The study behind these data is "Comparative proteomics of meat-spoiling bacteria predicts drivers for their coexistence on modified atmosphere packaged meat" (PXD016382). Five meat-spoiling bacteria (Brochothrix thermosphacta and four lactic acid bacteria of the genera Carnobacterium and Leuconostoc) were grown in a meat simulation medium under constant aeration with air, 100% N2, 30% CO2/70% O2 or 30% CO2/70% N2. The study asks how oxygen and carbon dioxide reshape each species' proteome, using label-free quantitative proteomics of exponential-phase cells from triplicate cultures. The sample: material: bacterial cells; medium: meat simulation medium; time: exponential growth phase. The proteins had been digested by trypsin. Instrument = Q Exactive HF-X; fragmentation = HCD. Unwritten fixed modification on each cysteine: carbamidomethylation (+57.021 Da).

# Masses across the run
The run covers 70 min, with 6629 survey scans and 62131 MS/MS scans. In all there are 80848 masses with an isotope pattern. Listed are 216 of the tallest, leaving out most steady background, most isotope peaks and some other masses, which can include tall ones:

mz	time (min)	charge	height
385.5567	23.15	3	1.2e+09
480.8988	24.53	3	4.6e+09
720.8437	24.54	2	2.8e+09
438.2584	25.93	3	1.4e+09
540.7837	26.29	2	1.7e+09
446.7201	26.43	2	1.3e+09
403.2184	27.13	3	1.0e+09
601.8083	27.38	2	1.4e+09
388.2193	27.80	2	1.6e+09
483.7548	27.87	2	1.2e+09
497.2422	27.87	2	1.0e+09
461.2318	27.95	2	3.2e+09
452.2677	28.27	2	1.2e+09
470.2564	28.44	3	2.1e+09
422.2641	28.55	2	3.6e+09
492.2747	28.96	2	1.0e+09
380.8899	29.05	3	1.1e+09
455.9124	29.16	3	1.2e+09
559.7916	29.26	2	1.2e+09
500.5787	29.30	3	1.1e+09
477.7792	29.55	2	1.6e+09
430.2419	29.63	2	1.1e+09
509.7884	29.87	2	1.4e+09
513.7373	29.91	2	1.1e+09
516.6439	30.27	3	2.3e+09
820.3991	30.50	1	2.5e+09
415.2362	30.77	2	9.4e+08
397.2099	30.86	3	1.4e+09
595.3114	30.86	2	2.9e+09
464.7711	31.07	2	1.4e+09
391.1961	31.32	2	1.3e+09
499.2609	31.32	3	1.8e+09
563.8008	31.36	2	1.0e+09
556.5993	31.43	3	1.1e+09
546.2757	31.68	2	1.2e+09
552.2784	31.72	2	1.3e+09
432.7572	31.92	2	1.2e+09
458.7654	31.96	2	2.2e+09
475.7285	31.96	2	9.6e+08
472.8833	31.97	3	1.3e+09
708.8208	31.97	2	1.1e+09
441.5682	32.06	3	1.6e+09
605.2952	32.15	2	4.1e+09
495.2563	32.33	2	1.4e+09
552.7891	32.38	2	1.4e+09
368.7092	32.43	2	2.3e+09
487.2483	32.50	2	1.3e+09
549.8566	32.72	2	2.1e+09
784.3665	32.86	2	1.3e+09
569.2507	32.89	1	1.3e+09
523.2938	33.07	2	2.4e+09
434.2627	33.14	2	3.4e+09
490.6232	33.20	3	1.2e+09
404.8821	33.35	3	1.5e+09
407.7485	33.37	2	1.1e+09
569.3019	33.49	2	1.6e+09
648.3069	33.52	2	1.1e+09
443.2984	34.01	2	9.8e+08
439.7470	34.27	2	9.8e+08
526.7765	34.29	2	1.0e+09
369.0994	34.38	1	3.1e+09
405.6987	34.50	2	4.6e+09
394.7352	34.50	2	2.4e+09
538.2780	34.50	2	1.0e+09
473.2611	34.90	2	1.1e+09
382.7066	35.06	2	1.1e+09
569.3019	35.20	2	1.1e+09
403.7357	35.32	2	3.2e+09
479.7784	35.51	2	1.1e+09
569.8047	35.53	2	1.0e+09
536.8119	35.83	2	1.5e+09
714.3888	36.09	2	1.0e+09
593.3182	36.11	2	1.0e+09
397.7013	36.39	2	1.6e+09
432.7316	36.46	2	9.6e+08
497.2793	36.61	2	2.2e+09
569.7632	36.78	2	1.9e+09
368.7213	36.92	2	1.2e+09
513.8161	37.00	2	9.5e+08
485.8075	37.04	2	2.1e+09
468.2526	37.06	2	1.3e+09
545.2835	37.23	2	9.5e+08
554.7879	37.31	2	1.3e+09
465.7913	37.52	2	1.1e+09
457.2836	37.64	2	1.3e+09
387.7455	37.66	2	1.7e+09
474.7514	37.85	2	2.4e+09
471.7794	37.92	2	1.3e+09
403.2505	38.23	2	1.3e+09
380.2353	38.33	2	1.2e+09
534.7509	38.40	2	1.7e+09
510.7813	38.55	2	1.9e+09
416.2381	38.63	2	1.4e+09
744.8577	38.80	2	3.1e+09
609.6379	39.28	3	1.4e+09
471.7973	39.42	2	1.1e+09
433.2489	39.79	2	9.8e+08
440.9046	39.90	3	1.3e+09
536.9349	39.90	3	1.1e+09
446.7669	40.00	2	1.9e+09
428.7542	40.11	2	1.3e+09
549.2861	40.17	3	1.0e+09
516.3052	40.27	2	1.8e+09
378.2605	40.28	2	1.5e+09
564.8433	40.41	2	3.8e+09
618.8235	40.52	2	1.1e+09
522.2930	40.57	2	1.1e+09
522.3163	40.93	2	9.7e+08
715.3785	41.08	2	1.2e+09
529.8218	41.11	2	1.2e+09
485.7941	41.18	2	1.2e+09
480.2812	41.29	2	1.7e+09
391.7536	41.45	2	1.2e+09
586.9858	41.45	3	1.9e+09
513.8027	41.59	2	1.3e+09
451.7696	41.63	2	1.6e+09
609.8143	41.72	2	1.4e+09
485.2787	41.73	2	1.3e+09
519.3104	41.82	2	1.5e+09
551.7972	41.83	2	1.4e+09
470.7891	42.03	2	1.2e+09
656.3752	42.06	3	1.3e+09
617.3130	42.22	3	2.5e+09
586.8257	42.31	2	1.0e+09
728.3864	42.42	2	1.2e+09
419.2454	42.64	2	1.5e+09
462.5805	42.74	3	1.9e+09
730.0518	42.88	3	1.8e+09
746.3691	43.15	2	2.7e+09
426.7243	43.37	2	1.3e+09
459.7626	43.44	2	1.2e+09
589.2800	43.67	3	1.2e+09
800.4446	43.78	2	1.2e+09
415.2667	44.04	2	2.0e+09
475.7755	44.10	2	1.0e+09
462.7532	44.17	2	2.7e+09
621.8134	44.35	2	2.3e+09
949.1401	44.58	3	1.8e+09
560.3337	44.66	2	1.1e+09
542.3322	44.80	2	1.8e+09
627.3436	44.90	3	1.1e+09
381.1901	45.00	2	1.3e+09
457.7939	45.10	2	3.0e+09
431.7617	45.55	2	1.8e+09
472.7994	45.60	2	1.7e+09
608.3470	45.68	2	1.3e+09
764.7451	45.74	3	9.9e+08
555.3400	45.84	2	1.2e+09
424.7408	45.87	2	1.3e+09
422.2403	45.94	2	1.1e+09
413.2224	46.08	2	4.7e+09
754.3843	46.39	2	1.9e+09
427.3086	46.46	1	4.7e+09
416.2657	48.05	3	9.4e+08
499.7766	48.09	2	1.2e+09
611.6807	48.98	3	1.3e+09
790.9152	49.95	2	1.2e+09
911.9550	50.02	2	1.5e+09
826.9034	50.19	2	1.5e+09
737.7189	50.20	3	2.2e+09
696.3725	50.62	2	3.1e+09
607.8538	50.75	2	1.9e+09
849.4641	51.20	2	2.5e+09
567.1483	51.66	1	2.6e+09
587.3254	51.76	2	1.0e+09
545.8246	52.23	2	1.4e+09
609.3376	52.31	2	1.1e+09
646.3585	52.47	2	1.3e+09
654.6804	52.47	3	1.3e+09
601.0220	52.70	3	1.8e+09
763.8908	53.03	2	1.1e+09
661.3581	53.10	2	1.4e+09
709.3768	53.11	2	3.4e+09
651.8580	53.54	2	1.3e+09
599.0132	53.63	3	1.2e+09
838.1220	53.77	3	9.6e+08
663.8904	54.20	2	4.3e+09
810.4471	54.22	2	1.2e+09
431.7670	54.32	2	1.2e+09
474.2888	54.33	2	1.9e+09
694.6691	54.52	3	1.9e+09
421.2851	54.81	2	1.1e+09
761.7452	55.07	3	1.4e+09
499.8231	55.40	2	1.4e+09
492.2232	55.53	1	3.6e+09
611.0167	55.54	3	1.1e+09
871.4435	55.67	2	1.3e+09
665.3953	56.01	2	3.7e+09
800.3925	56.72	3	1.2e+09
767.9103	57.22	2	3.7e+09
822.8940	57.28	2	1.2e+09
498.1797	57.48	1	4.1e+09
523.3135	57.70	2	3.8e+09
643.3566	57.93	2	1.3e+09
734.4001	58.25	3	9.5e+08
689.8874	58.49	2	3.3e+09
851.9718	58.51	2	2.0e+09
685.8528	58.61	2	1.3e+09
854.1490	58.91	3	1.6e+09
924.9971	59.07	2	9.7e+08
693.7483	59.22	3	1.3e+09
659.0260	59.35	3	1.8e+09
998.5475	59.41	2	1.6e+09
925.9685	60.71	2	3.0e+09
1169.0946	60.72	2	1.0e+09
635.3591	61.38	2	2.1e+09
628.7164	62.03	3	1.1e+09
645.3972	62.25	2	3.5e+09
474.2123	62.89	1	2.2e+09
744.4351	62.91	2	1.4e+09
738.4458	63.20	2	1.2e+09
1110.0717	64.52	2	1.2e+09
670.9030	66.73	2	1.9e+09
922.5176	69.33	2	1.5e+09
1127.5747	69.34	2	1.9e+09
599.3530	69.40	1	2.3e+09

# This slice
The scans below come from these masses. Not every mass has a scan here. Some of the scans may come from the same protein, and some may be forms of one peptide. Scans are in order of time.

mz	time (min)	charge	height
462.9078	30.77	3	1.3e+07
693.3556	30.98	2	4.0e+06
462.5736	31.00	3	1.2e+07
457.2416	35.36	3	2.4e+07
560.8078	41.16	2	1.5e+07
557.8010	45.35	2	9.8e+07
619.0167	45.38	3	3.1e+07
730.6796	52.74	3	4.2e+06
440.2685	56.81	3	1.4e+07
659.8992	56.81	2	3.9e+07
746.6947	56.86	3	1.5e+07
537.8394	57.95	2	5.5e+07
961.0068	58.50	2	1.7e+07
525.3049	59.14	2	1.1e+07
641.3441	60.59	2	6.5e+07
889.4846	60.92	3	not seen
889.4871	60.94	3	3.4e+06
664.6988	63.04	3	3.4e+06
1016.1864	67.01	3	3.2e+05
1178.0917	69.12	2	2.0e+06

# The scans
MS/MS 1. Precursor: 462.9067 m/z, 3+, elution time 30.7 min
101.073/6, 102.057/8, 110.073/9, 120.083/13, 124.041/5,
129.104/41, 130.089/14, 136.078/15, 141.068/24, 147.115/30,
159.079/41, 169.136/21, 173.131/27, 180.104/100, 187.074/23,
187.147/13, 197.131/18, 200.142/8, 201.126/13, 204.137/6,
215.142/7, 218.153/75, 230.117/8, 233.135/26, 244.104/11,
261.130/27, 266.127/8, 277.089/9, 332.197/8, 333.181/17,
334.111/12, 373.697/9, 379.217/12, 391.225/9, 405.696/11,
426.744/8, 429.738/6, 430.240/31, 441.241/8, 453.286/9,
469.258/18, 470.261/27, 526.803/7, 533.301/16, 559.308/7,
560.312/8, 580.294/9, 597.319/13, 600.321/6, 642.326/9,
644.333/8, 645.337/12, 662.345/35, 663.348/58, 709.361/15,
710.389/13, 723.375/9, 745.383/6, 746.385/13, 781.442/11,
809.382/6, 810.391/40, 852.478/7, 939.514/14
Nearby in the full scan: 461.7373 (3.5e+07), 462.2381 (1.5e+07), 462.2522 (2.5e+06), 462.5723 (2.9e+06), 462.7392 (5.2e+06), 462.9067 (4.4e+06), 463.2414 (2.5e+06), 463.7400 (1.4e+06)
What it could be:
  GEM[Oxidation]ISAAIQHQGK isolated at M+1 (firm)
Protein: Glycine--tRNA ligase beta subunit (glyS, A0AAW9K0B3)
Assigned peaks: imm(Q) at 101.07, imm(E) at 102.06, imm(H) at 110.07, y1-H2O at 129.10, y1-NH3 at 130.09, y1 at 147.12, a2 at 159.08, b2 at 187.07, y2 at 204.14, int. SAA at 230.12, y3 at 332.20, b3 at 334.11, int. IQH at 379.22, y7 2+ at 391.23, y8 2+ at 426.74, p-CH4SO 3+ at 441.24, y4 at 469.26, y9 2+ at 470.26, y10 2+ at 526.80, y5-NH3 at 580.29, y5 at 597.32, y11 2+ at 600.32, y7 at 781.44, y8 at 852.48, y9 at 939.51

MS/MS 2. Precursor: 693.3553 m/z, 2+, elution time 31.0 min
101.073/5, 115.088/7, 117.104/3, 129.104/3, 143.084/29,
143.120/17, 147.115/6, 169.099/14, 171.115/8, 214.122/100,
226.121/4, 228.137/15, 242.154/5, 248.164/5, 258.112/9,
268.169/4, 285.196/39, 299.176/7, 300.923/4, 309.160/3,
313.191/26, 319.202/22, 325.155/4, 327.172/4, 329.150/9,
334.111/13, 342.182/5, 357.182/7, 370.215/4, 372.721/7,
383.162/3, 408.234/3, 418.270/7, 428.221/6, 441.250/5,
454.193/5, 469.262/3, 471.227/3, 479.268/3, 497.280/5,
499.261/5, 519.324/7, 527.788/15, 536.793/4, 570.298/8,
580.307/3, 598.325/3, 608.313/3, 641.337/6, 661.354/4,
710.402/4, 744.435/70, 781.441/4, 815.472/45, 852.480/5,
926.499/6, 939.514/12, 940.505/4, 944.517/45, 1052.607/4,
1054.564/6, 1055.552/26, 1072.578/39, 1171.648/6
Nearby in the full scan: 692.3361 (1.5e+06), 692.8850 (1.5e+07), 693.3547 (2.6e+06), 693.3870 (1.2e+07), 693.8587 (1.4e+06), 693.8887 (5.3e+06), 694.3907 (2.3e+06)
What it could be:
  GEM[Oxidation]ISAAIQHQGK (good)
Protein: Glycine--tRNA ligase beta subunit (glyS, A0AAW9K0B3)
Assigned peaks: imm(Q) at 101.07, y1-H2O at 129.10, y1 at 147.12, b3 at 334.11, y4 at 469.26, p-CH4SO 2+ at 661.35, y6 at 710.40, y7 at 781.44, y8 at 852.48, y9 at 939.51, y10 at 1052.61
Probable second peptide in the scan: AAAVQEAPQTVATK [z=2] - b2 at 143.08, b3 at 214.12, y2 at 248.16, b4 at 313.19, y3 at 319.20, y4 at 418.27, b5 at 441.25, y5 at 519.32, b6 at 570.30, b7 at 641.34, y7 at 744.44, y8 at 815.47, y9 at 944.52, y10 at 1072.58, y11 at 1171.65

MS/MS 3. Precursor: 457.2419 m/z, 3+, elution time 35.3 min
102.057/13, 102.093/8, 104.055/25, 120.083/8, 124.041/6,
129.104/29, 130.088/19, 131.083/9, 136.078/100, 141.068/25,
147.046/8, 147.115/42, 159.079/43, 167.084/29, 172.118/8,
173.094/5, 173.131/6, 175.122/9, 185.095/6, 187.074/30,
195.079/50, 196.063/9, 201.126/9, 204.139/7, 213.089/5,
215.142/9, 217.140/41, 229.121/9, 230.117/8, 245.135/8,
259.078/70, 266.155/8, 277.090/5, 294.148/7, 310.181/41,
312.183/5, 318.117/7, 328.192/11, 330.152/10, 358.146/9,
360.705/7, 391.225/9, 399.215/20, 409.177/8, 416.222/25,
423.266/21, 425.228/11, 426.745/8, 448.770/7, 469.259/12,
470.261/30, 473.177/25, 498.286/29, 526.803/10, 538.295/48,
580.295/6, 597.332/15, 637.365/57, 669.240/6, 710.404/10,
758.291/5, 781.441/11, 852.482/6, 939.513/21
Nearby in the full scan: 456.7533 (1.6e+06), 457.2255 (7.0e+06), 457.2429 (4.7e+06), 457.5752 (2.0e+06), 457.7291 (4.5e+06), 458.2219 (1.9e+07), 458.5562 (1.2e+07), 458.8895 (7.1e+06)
Compared with scan 2, the neutral mass is about 15.99 Da lighter. The peaks in common include that scan's y1, y4, y6, y7, y8 and y9. Shifted by that mass: scan 2's b3 to 318.12.
What it could be:
  GEMISAAIQHQGK (firm)
Protein: Glycine--tRNA ligase beta subunit (glyS, A0AAW9K0B3)
Assigned peaks: imm(E) at 102.06, imm(M) at 104.06, y1-H2O at 129.10, y1-NH3 at 130.09, y1 at 147.12, a2 at 159.08, b2 at 187.07, y2 at 204.14, int. SAA at 230.12, b3 at 318.12, y7 2+ at 391.23, y8 2+ at 426.75, y4 at 469.26, y9 2+ at 470.26, y10 2+ at 526.80, y5-NH3 at 580.30, y6 at 710.40, y7 at 781.44, y8 at 852.48, y9 at 939.51

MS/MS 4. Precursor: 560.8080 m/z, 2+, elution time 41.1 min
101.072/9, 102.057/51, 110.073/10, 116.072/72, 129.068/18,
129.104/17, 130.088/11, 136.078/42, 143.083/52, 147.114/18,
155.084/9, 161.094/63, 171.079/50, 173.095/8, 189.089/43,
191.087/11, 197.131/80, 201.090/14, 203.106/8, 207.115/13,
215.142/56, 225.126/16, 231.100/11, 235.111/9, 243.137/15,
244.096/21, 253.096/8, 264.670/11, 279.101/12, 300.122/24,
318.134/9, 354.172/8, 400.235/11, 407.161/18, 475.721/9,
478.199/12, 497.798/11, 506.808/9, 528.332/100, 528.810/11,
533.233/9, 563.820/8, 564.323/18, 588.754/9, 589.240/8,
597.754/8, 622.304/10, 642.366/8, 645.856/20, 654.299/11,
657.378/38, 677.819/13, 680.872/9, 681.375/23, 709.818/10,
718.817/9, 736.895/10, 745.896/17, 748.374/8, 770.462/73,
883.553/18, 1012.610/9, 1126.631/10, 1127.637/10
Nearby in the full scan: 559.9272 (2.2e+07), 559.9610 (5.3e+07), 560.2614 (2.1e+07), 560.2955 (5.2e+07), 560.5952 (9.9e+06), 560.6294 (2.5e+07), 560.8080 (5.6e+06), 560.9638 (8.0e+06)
What it could be:
  M[Oxidation]AETALVLEK (tentative)
Protein: Glycine--tRNA ligase beta subunit (glyS, A0AAW9K0B3), if the peptide is right
Assigned peaks: y1-NH3 at 130.09, y1 at 147.11, a2 at 191.09

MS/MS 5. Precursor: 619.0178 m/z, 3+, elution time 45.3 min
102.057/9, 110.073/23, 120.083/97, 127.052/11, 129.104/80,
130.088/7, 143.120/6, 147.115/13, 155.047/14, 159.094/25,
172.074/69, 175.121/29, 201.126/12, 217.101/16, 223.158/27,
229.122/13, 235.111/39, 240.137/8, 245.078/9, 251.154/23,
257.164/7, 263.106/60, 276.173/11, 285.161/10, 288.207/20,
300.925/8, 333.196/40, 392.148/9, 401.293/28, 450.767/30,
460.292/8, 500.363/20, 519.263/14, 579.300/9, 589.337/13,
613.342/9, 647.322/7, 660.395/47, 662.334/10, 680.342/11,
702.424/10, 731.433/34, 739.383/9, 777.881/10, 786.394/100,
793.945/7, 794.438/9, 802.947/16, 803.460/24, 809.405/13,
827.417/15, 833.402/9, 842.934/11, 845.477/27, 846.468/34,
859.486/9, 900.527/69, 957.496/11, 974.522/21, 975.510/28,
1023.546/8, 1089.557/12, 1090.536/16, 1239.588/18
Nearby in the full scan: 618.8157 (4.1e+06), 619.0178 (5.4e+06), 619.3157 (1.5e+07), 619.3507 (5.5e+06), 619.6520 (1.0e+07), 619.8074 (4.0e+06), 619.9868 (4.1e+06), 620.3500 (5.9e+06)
What it could be:
  HIQEATFKPTIEALTR (firm)
Protein: Glycine--tRNA ligase beta subunit (glyS, A0AAW9K0B3)
Assigned peaks: imm(E) at 102.06, imm(H) at 110.07, imm(F) at 120.08, y1 at 175.12, a2 at 223.16, b2 at 251.15, y2 at 276.17, y8 2+ at 450.77, y4 at 460.29, b5 at 579.30, y5 at 589.34, p-NH3 3+ at 613.34, b6-H2O at 662.33, b6 at 680.34, y6 at 702.42, y14-H2O 2+ at 793.95, y14-NH3 2+ at 794.44, y14 2+ at 802.95, b7-H2O at 809.41, b7 at 827.42, y15 2+ at 859.49, y8 at 900.53
Probable second peptide in the scan: FDENACVIIR [z=2] - b2 at 263.11, y2 at 288.21, b3 at 392.15, y3 at 401.29, y4 at 500.36, y5 at 660.40, y6 at 731.43, y7 at 845.48, y8 at 974.52, y9 at 1089.56

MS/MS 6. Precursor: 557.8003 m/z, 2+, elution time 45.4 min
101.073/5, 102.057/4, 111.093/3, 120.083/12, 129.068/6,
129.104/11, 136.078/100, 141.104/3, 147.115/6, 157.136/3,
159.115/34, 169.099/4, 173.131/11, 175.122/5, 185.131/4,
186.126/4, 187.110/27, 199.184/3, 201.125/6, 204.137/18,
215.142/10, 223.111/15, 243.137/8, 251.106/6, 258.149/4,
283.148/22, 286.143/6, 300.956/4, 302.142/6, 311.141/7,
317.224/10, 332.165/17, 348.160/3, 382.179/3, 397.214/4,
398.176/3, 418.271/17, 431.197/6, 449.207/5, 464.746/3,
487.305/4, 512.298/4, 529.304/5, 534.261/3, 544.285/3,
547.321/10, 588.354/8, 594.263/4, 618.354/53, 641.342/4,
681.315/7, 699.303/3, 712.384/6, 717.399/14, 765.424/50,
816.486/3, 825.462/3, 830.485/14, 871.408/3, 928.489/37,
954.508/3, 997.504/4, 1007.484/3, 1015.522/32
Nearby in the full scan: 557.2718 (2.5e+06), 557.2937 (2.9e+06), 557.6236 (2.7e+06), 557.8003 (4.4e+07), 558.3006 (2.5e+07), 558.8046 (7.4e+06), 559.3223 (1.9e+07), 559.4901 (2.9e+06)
What it could be:
  VSYFAETIGK (firm)
Protein: Glycine--tRNA ligase beta subunit (glyS, A0AAW9K0B3)
Assigned peaks: imm(E) at 102.06, imm(F) at 120.08, y1-H2O at 129.10, imm(Y) at 136.08, y1 at 147.12, a2 at 159.12, b2-H2O at 169.10, y2-H2O at 186.13, b2 at 187.11, y2 at 204.14, int. TI at 215.14, int. SY-CO at 223.11, int. SY at 251.11, int. YF-CO at 283.15, int. YF at 311.14, y3 at 317.22, b3-H2O at 332.17, int. FAE at 348.16, int. YFA at 382.18, int. SYF at 398.18, y4 at 418.27, int. FAET at 449.21, y8 2+ at 464.75, y5-H2O at 529.30, y5 at 547.32, y6 at 618.35, y7 at 765.42, y8 at 928.49, y9-H2O at 997.50, y9 at 1015.52

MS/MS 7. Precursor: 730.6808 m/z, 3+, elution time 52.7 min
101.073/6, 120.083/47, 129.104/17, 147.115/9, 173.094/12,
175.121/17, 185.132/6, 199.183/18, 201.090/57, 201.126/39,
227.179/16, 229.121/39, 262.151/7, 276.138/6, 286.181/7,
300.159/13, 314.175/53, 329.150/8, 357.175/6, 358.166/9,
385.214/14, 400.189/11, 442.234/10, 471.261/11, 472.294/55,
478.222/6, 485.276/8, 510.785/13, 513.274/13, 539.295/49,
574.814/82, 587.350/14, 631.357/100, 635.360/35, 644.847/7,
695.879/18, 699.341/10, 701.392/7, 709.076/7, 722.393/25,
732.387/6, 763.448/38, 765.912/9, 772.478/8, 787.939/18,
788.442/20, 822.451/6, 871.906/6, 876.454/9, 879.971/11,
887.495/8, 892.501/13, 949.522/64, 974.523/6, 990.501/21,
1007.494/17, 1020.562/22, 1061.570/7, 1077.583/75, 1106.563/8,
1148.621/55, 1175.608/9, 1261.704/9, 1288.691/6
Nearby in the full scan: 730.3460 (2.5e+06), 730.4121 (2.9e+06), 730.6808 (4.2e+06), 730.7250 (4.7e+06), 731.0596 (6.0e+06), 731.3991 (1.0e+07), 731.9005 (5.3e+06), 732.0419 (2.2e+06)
What it could be:
  VEAFFEDNMVMTDDEKIR isolated at M+1 (good)
Protein: Glycine--tRNA ligase beta subunit (glyS, A0AAW9K0B3)
Assigned peaks: imm(F) at 120.08, y1 at 175.12, a2 at 201.13, b2 at 229.12, b3 at 300.16, y14 2+ at 871.91, y7 at 876.45, y8 at 1007.49, y9 at 1106.56

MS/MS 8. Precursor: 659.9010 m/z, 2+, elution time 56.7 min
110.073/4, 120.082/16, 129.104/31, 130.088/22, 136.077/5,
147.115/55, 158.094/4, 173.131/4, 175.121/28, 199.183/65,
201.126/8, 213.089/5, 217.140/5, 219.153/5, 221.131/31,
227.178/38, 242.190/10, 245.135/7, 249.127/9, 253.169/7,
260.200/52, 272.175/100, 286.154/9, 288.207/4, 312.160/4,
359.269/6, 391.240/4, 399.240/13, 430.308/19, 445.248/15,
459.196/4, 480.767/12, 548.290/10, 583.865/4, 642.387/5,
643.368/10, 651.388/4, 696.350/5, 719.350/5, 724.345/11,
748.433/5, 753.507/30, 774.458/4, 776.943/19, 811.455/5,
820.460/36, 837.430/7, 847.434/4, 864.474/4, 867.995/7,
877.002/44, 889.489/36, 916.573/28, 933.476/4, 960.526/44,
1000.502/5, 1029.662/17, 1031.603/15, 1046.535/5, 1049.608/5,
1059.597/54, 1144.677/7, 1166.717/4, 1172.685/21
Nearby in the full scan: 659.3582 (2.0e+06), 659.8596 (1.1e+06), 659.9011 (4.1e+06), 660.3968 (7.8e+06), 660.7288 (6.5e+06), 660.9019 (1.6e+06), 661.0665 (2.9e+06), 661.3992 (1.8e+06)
What it could be:
  IRYDIIDAVLK (firm)
Protein: Glycine--tRNA ligase beta subunit (glyS, A0AAW9K0B3)
Assigned peaks: y1-H2O at 129.10, y1-NH3 at 130.09, imm(Y) at 136.08, y1 at 147.12, y2-H2O at 242.19, b2-NH3 at 253.17, y2 at 260.20, y3 at 359.27, y4 at 430.31, b7 2+ at 445.25, b8 2+ at 480.77, b4 at 548.29, b5-H2O at 643.37, p-NH3 2+ at 651.39, b6 at 774.46, b7 at 889.49, b8 at 960.53, a9 at 1031.60, y9 at 1049.61, b9 at 1059.60, b10 at 1172.69

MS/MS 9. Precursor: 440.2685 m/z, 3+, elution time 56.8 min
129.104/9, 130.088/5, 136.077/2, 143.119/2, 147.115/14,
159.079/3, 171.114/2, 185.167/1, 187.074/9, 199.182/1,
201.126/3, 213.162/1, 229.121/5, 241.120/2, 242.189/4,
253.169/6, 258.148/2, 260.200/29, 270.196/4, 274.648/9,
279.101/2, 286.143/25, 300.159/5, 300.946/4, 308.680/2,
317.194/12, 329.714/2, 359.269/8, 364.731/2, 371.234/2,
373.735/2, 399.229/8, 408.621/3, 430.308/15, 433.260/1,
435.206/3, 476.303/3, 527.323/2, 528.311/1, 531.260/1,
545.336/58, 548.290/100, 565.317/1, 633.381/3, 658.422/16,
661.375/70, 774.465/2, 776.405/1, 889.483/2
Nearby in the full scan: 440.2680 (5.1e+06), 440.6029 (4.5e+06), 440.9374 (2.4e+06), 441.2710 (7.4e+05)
Same neutral mass as scan 8, at another charge and at about the same time. The peaks in common include that scan's b4, b6, b7, y1, y2, y3 and y4.
What it could be:
  IRYDIIDAVLK (firm)
Protein: Glycine--tRNA ligase beta subunit (glyS, A0AAW9K0B3)
Assigned peaks: y1-H2O at 129.10, y1-NH3 at 130.09, imm(Y) at 136.08, int. AV-CO at 143.12, y1 at 147.12, int. DA-CO at 159.08, int. AV at 171.11, int. VL-CO at 185.17, int. DA at 187.07, int. DI-CO at 201.13, int. VL at 213.16, int. DI at 229.12, y2-H2O at 242.19, b2-NH3 at 253.17, y2 at 260.20, b2 at 270.20, b4 2+ at 274.65, int. YD at 279.10, int. DAV at 286.14, int. IDA at 300.16, y6 2+ at 329.71, y3 at 359.27, int. IDAV at 399.23, y4 at 430.31, b3 at 433.26, int. RYD at 435.21, y5-H2O at 527.32, y5-NH3 at 528.31, b4-NH3 at 531.26, y5 at 545.34, b4 at 548.29, a5 at 633.38, y6 at 658.42, b5 at 661.38, b6 at 774.47, b7 at 889.48

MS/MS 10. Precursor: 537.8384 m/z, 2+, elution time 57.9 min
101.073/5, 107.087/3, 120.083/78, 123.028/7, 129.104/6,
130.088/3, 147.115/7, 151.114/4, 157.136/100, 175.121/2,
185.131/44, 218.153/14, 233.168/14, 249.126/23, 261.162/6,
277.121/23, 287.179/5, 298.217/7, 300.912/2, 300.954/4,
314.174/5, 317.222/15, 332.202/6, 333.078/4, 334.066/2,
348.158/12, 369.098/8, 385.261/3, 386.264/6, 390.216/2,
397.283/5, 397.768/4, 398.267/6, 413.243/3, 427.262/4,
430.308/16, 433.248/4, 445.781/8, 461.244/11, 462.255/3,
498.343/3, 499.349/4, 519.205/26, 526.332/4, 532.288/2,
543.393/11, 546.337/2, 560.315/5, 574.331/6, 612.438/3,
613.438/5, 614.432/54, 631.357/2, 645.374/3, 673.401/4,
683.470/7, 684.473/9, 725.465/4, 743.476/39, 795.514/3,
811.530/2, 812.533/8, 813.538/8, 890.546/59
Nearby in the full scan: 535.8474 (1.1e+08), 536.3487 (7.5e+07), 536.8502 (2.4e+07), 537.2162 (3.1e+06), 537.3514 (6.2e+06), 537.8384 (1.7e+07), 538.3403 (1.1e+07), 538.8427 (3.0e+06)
What it could be:
  ALFEAILVAK (firm)
Protein: Glycine--tRNA ligase beta subunit (glyS, A0AAW9K0B3)
Assigned peaks: imm(F) at 120.08, y1-H2O at 129.10, y1-NH3 at 130.09, y1 at 147.12, a2 at 157.14, b2 at 185.13, y2 at 218.15, int. LF-CO at 233.17, int. FE-CO at 249.13, int. LF at 261.16, int. FE at 277.12, int. AIL at 298.22, int. EAI at 314.17, y3 at 317.22, b3 at 332.20, int. FEA at 348.16, int. AILV at 397.28, int. EAIL at 427.26, y4 at 430.31, a4 at 433.25, y8 2+ at 445.78, b4 at 461.24, b5 at 532.29, y5 at 543.39, y6 at 614.43, b6 at 645.37, y7-H2O at 725.47, y7 at 743.48, y8 at 890.55

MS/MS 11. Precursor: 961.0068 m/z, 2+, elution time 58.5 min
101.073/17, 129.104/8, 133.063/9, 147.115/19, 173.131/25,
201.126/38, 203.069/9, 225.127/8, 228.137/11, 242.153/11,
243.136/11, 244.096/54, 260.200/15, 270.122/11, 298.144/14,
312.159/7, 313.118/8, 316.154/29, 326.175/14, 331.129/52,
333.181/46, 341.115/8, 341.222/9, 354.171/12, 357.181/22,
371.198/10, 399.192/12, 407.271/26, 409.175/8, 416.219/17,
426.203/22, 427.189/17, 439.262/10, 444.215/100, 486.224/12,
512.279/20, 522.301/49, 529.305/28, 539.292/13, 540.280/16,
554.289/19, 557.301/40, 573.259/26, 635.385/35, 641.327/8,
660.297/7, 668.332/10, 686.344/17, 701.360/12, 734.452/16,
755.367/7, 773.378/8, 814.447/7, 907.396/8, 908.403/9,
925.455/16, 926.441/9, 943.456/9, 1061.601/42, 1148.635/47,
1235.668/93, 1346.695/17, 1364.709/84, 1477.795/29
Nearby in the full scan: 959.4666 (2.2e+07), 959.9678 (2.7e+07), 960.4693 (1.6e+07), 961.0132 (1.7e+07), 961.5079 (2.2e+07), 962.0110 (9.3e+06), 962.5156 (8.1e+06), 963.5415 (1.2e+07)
What it could be: unassigned

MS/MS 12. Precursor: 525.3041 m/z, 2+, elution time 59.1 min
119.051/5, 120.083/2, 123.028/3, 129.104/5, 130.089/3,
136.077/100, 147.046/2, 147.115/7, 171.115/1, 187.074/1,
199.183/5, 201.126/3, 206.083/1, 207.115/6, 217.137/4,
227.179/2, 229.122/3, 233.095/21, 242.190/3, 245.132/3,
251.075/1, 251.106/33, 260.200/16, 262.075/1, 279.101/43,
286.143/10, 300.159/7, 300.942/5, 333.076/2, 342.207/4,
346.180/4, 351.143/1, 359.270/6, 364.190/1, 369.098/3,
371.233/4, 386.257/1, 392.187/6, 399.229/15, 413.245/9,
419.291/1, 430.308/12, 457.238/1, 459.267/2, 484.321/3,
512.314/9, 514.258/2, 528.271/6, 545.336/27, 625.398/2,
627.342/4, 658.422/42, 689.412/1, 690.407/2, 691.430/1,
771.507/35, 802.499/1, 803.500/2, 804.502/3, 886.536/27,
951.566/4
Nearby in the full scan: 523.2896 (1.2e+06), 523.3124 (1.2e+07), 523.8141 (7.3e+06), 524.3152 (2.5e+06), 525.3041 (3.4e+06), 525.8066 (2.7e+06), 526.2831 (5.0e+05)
Relative to scan 9, this peptide measures about 269.19 Da lighter. The peaks in common include scan 9's y1, y2, y3, y4, y5 and y6. Shifted by that mass: scan 9's b4 to 279.10 (b2 here), b5 to 392.19 (b3 here).
What it could be:
  YDIIDAVLK (firm)
Protein: Glycine--tRNA ligase beta subunit (glyS, A0AAW9K0B3)
Assigned peaks: y1-H2O at 129.10, y1-NH3 at 130.09, imm(Y) at 136.08, y1 at 147.12, int. AV at 171.12, int. DA at 187.07, int. II-CO at 199.18, int. DI-CO at 201.13, int. II at 227.18, int. DI at 229.12, y2-H2O at 242.19, a2 at 251.11, y2 at 260.20, b2 at 279.10, int. DAV at 286.14, int. IDA at 300.16, int. DII at 342.21, y3 at 359.27, a3 at 364.19, y7 2+ at 386.26, b3 at 392.19, int. IDAV at 399.23, int. IIDA at 413.25, y4 at 430.31, int. DIID at 457.24, y5 at 545.34, y6 at 658.42, y7 at 771.51, y8 at 886.54

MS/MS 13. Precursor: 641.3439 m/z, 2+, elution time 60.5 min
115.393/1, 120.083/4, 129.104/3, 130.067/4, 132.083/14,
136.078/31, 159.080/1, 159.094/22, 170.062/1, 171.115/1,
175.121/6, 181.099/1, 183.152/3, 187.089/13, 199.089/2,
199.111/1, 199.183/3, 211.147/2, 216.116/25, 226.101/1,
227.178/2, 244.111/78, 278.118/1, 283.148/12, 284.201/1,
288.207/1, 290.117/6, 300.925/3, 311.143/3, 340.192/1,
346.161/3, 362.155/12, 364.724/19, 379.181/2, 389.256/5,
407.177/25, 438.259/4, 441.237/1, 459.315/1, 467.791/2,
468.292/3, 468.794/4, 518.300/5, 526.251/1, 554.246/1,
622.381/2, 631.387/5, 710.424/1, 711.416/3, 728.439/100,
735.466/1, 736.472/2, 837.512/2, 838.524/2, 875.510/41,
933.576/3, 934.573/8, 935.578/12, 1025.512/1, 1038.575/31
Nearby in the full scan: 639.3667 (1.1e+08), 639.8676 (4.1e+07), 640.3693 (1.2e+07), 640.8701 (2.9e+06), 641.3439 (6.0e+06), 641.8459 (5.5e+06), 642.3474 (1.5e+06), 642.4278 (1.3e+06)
What it could be:
  GWYFPIETLR (fair)
  GWYFPIETIR (speculative)
The sequence fits with Ile and with Leu.
Protein: Glycine--tRNA ligase beta subunit (glyS, A0AAW9K0B3)
Assigned peaks (first sequence): imm(F) at 120.08, imm(Y) at 136.08, imm(W) at 159.09, y1 at 175.12, int. PI-CO at 183.15, int. PI at 211.15, a2 at 216.12, b2-H2O at 226.10, b2 at 244.11, int. YF-CO at 283.15, y2 at 288.21, int. YF at 311.14, int. PIE at 340.19, y6 2+ at 364.72, a3 at 379.18, y3 at 389.26, b3 at 407.18, y7 2+ at 438.26, int. PIET at 441.24, y4 at 518.30, a4 at 526.25, b4 at 554.25, y5 at 631.39, y6-H2O at 710.42, y6-NH3 at 711.42, y6 at 728.44, y7 at 875.51, y8 at 1038.58

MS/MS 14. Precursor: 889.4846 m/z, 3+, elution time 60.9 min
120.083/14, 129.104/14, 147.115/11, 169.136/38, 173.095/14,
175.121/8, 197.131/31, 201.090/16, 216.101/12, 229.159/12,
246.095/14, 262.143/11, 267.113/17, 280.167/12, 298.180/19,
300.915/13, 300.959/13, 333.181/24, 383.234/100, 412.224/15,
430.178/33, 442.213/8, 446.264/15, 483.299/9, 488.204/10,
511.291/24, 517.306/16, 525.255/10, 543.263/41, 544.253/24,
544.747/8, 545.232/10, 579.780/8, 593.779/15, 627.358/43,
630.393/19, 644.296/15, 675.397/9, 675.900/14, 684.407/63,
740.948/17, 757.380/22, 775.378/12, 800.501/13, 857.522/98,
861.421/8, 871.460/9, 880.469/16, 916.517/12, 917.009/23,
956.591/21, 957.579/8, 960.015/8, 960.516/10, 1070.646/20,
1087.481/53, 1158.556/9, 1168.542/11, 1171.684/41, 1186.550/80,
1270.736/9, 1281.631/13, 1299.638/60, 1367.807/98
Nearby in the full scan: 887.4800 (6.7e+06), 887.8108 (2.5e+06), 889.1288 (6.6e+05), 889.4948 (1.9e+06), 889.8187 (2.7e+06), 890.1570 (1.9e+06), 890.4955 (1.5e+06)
What it could be:
  EHYLPTSSDGVLPVTNVGAVLAIADK (firm)
Protein: Glycine--tRNA ligase beta subunit (glyS, A0AAW9K0B3)
Assigned peaks: y1-H2O at 129.10, y1 at 147.12, int. PV-CO at 169.14, int. PV at 197.13, int. TN at 216.10, y2 at 262.14, b2 at 267.11, int. PVT-H2O at 280.17, int. PVT at 298.18, y3 at 333.18, int. PVTN at 412.22, b3 at 430.18, y4 at 446.26, int. PTSSD at 488.20, int. PVTNV at 511.29, y5 at 517.31, b4-H2O at 525.26, b4 at 543.26, b11 2+ at 593.78, y6 at 630.39, y14-H2O 2+ at 675.40, y14-NH3 2+ at 675.90, y14 2+ at 684.41, y15 2+ at 740.95, y8 at 800.50, y9 at 857.52, y10 at 956.59, y11 at 1070.65, b10 at 1087.48, a11 at 1158.56, b11-H2O at 1168.54, y12 at 1171.68, b11 at 1186.55, b12-H2O at 1281.63, b12 at 1299.64, y14 at 1367.81

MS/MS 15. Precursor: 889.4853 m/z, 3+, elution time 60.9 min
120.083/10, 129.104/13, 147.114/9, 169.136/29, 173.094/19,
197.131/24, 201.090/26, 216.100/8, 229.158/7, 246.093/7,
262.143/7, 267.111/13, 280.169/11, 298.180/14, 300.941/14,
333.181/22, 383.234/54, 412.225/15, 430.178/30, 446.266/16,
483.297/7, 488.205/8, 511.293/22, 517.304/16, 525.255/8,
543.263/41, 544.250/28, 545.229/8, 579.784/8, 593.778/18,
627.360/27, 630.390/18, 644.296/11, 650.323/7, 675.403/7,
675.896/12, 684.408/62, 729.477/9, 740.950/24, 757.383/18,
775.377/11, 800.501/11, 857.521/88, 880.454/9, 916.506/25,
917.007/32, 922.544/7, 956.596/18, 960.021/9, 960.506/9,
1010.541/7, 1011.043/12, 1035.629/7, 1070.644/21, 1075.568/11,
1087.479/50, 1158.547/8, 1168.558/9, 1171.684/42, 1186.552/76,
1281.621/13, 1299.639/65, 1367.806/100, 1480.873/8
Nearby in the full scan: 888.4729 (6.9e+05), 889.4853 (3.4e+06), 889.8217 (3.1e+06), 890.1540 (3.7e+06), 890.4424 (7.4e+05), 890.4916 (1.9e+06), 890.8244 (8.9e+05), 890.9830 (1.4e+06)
The same precursor as scan 14 and at about the same time. Recurring here: that scan's y6, y8, y9, y10, y12, y14, y14 2+ and y15 2+.
What it could be:
  EHYLPTSSDGVLPVTNVGAVLAIADK (firm)
Protein: Glycine--tRNA ligase beta subunit (glyS, A0AAW9K0B3)
Assigned peaks: y1-H2O at 129.10, y1 at 147.11, int. PV-CO at 169.14, int. PV at 197.13, int. TN at 216.10, y2 at 262.14, b2 at 267.11, int. PVT-H2O at 280.17, int. PVT at 298.18, y3 at 333.18, int. PVTN at 412.23, b3 at 430.18, y4 at 446.27, int. PTSSD at 488.21, int. PVTNV at 511.29, y5 at 517.30, b4-H2O at 525.26, b4 at 543.26, b10 2+ at 544.25, int. PTSSDG at 545.23, b11 2+ at 593.78, y6 at 630.39, b12 2+ at 650.32, y14-H2O 2+ at 675.40, y14-NH3 2+ at 675.90, y14 2+ at 684.41, y15 2+ at 740.95, y8 at 800.50, y9 at 857.52, y10 at 956.60, b21 2+ at 1075.57, b10 at 1087.48, y12 at 1171.68, b11 at 1186.55, b12-H2O at 1281.62, b12 at 1299.64, y14 at 1367.81

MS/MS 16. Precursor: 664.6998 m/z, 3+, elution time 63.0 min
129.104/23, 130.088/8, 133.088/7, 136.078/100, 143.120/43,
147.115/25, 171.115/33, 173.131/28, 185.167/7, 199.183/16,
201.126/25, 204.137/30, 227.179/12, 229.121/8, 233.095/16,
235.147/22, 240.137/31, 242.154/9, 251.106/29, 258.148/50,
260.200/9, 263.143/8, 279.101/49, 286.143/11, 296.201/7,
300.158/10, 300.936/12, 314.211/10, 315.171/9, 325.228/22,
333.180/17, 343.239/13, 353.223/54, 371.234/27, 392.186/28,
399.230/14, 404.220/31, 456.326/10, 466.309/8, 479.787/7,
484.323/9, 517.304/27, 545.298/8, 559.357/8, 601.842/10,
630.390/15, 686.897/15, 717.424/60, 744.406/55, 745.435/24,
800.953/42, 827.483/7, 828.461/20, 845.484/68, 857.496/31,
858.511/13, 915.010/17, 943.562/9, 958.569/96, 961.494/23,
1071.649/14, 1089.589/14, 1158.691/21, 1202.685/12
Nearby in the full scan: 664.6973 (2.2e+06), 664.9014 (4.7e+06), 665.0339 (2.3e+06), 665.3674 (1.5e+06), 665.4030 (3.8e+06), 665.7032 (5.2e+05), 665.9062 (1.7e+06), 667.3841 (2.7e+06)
What it could be:
  YDIIDAVLKSQQ[Deamidated]EDLIK (tentative)
  YDIIDAVLKSQ[Deamidated]QEDLIK (tentative)
The site of the modification is ambiguous.
Protein: Glycine--tRNA ligase beta subunit (glyS, A0AAW9K0B3)
Assigned peaks (first sequence): y1-H2O at 129.10, y1-NH3 at 130.09, imm(Y) at 136.08, y1 at 147.12, a2 at 251.11, y2 at 260.20, b2 at 279.10, int. DAV at 286.14, int. IDA at 300.16, b3 at 392.19, int. IDAV at 399.23, y9 2+ at 545.30, y10 2+ at 601.84, y12 2+ at 686.90, y13 2+ at 744.41, y14 2+ at 800.95, y15 2+ at 857.50, y16 2+ at 915.01, y8 at 961.49, y9 at 1089.59, y10 at 1202.69

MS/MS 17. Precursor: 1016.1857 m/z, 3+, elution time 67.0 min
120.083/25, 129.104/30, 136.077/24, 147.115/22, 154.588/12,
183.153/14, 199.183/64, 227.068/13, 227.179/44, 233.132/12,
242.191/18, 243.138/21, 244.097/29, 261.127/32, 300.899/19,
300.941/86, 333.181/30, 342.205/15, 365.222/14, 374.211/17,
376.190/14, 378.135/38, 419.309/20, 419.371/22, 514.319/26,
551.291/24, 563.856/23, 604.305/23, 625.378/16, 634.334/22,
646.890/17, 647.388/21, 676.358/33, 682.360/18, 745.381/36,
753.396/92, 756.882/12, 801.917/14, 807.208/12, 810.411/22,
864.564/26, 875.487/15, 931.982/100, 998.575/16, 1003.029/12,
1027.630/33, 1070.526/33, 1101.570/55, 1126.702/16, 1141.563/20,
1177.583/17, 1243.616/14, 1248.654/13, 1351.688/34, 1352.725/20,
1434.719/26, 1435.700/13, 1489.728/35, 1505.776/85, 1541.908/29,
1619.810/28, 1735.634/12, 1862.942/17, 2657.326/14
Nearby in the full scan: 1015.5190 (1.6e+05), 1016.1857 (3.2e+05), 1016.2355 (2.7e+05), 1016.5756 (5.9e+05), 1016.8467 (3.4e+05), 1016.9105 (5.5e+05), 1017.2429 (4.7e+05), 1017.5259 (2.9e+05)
What it could be:
  ASEIYKFDLVTNMVGEFPELQGIMGEK isolated at M+1 (good)
Protein: Glycine--tRNA ligase beta subunit (glyS, A0AAW9K0B3)
Assigned peaks: imm(F) at 120.08, y1-H2O at 129.10, imm(Y) at 136.08, y1 at 147.12, y3 at 333.18, y10 2+ at 551.29, y6 at 634.33, b12-H2O 2+ at 682.36, b13 2+ at 756.88, y8 at 875.49, y10 at 1101.57, y21 2+ at 1177.58, y11 at 1248.65, y13 at 1434.72, y25-NH3 2+ at 1435.70

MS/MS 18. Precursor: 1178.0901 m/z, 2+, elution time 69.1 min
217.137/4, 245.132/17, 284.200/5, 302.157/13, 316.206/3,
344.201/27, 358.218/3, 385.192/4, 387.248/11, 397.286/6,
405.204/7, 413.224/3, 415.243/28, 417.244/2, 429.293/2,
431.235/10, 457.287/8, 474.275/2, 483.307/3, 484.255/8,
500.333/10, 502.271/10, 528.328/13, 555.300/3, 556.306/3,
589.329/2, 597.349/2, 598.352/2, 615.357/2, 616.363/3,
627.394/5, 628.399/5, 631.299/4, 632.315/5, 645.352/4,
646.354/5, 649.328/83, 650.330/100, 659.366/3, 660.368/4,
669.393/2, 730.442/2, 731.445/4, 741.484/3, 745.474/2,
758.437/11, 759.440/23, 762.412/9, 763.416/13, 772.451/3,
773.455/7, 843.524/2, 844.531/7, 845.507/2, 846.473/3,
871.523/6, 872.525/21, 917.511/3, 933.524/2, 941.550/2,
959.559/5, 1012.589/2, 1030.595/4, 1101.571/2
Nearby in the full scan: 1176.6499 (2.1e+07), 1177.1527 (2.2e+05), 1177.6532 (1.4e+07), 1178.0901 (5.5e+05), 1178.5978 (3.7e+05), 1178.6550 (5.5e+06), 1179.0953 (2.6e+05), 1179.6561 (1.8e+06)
What it could be:
  FDLVTNMVGEFPELQGIMGEK isolated at M+1 (tentative)
Protein: Glycine--tRNA ligase beta subunit (glyS, A0AAW9K0B3), if the peptide is right
Assigned peaks: y10 at 1101.57

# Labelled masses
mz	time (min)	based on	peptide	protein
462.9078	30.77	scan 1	GEM[Oxidation]ISAAIQHQGK isolated at M+1	glyS
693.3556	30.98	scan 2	GEM[Oxidation]ISAAIQHQGK	glyS
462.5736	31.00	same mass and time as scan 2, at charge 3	GEM[Oxidation]ISAAIQHQGK	glyS
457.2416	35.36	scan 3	GEMISAAIQHQGK	glyS
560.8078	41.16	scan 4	M[Oxidation]AETALVLEK (uncertain)	glyS, if the peptide is right
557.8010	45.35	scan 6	VSYFAETIGK	glyS
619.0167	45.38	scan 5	HIQEATFKPTIEALTR	glyS
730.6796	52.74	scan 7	VEAFFEDNMVMTDDEKIR isolated at M+1	glyS
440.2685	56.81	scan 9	IRYDIIDAVLK	glyS
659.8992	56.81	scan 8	IRYDIIDAVLK	glyS
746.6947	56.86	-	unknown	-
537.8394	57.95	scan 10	ALFEAILVAK	glyS
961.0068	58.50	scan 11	unknown	-
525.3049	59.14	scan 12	YDIIDAVLK	glyS
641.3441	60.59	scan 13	GWYFPIETLR (I or L uncertain)	glyS
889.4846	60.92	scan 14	EHYLPTSSDGVLPVTNVGAVLAIADK	glyS
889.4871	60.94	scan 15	EHYLPTSSDGVLPVTNVGAVLAIADK	glyS
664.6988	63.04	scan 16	YDIIDAVLKSQQ[Deamidated]EDLIK (site uncertain)	glyS
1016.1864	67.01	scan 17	ASEIYKFDLVTNMVGEFPELQGIMGEK isolated at M+1	glyS
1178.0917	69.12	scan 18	FDLVTNMVGEFPELQGIMGEK isolated at M+1 (uncertain)	glyS, if the peptide is right

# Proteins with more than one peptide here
- Scans 1, 2, 3, 5, 6, 7, 8, 9, 10, 12, 13, 14, 15, 16 and 17: 11 peptides of Glycine--tRNA ligase beta subunit (glyS, A0AAW9K0B3). These scans cover residues 364-373, 388-414, 431-456, 494-516, 545-563, 574-589, 620-629 and 651-668 of its 694 residues. Scans 4 and 18 may belong here too.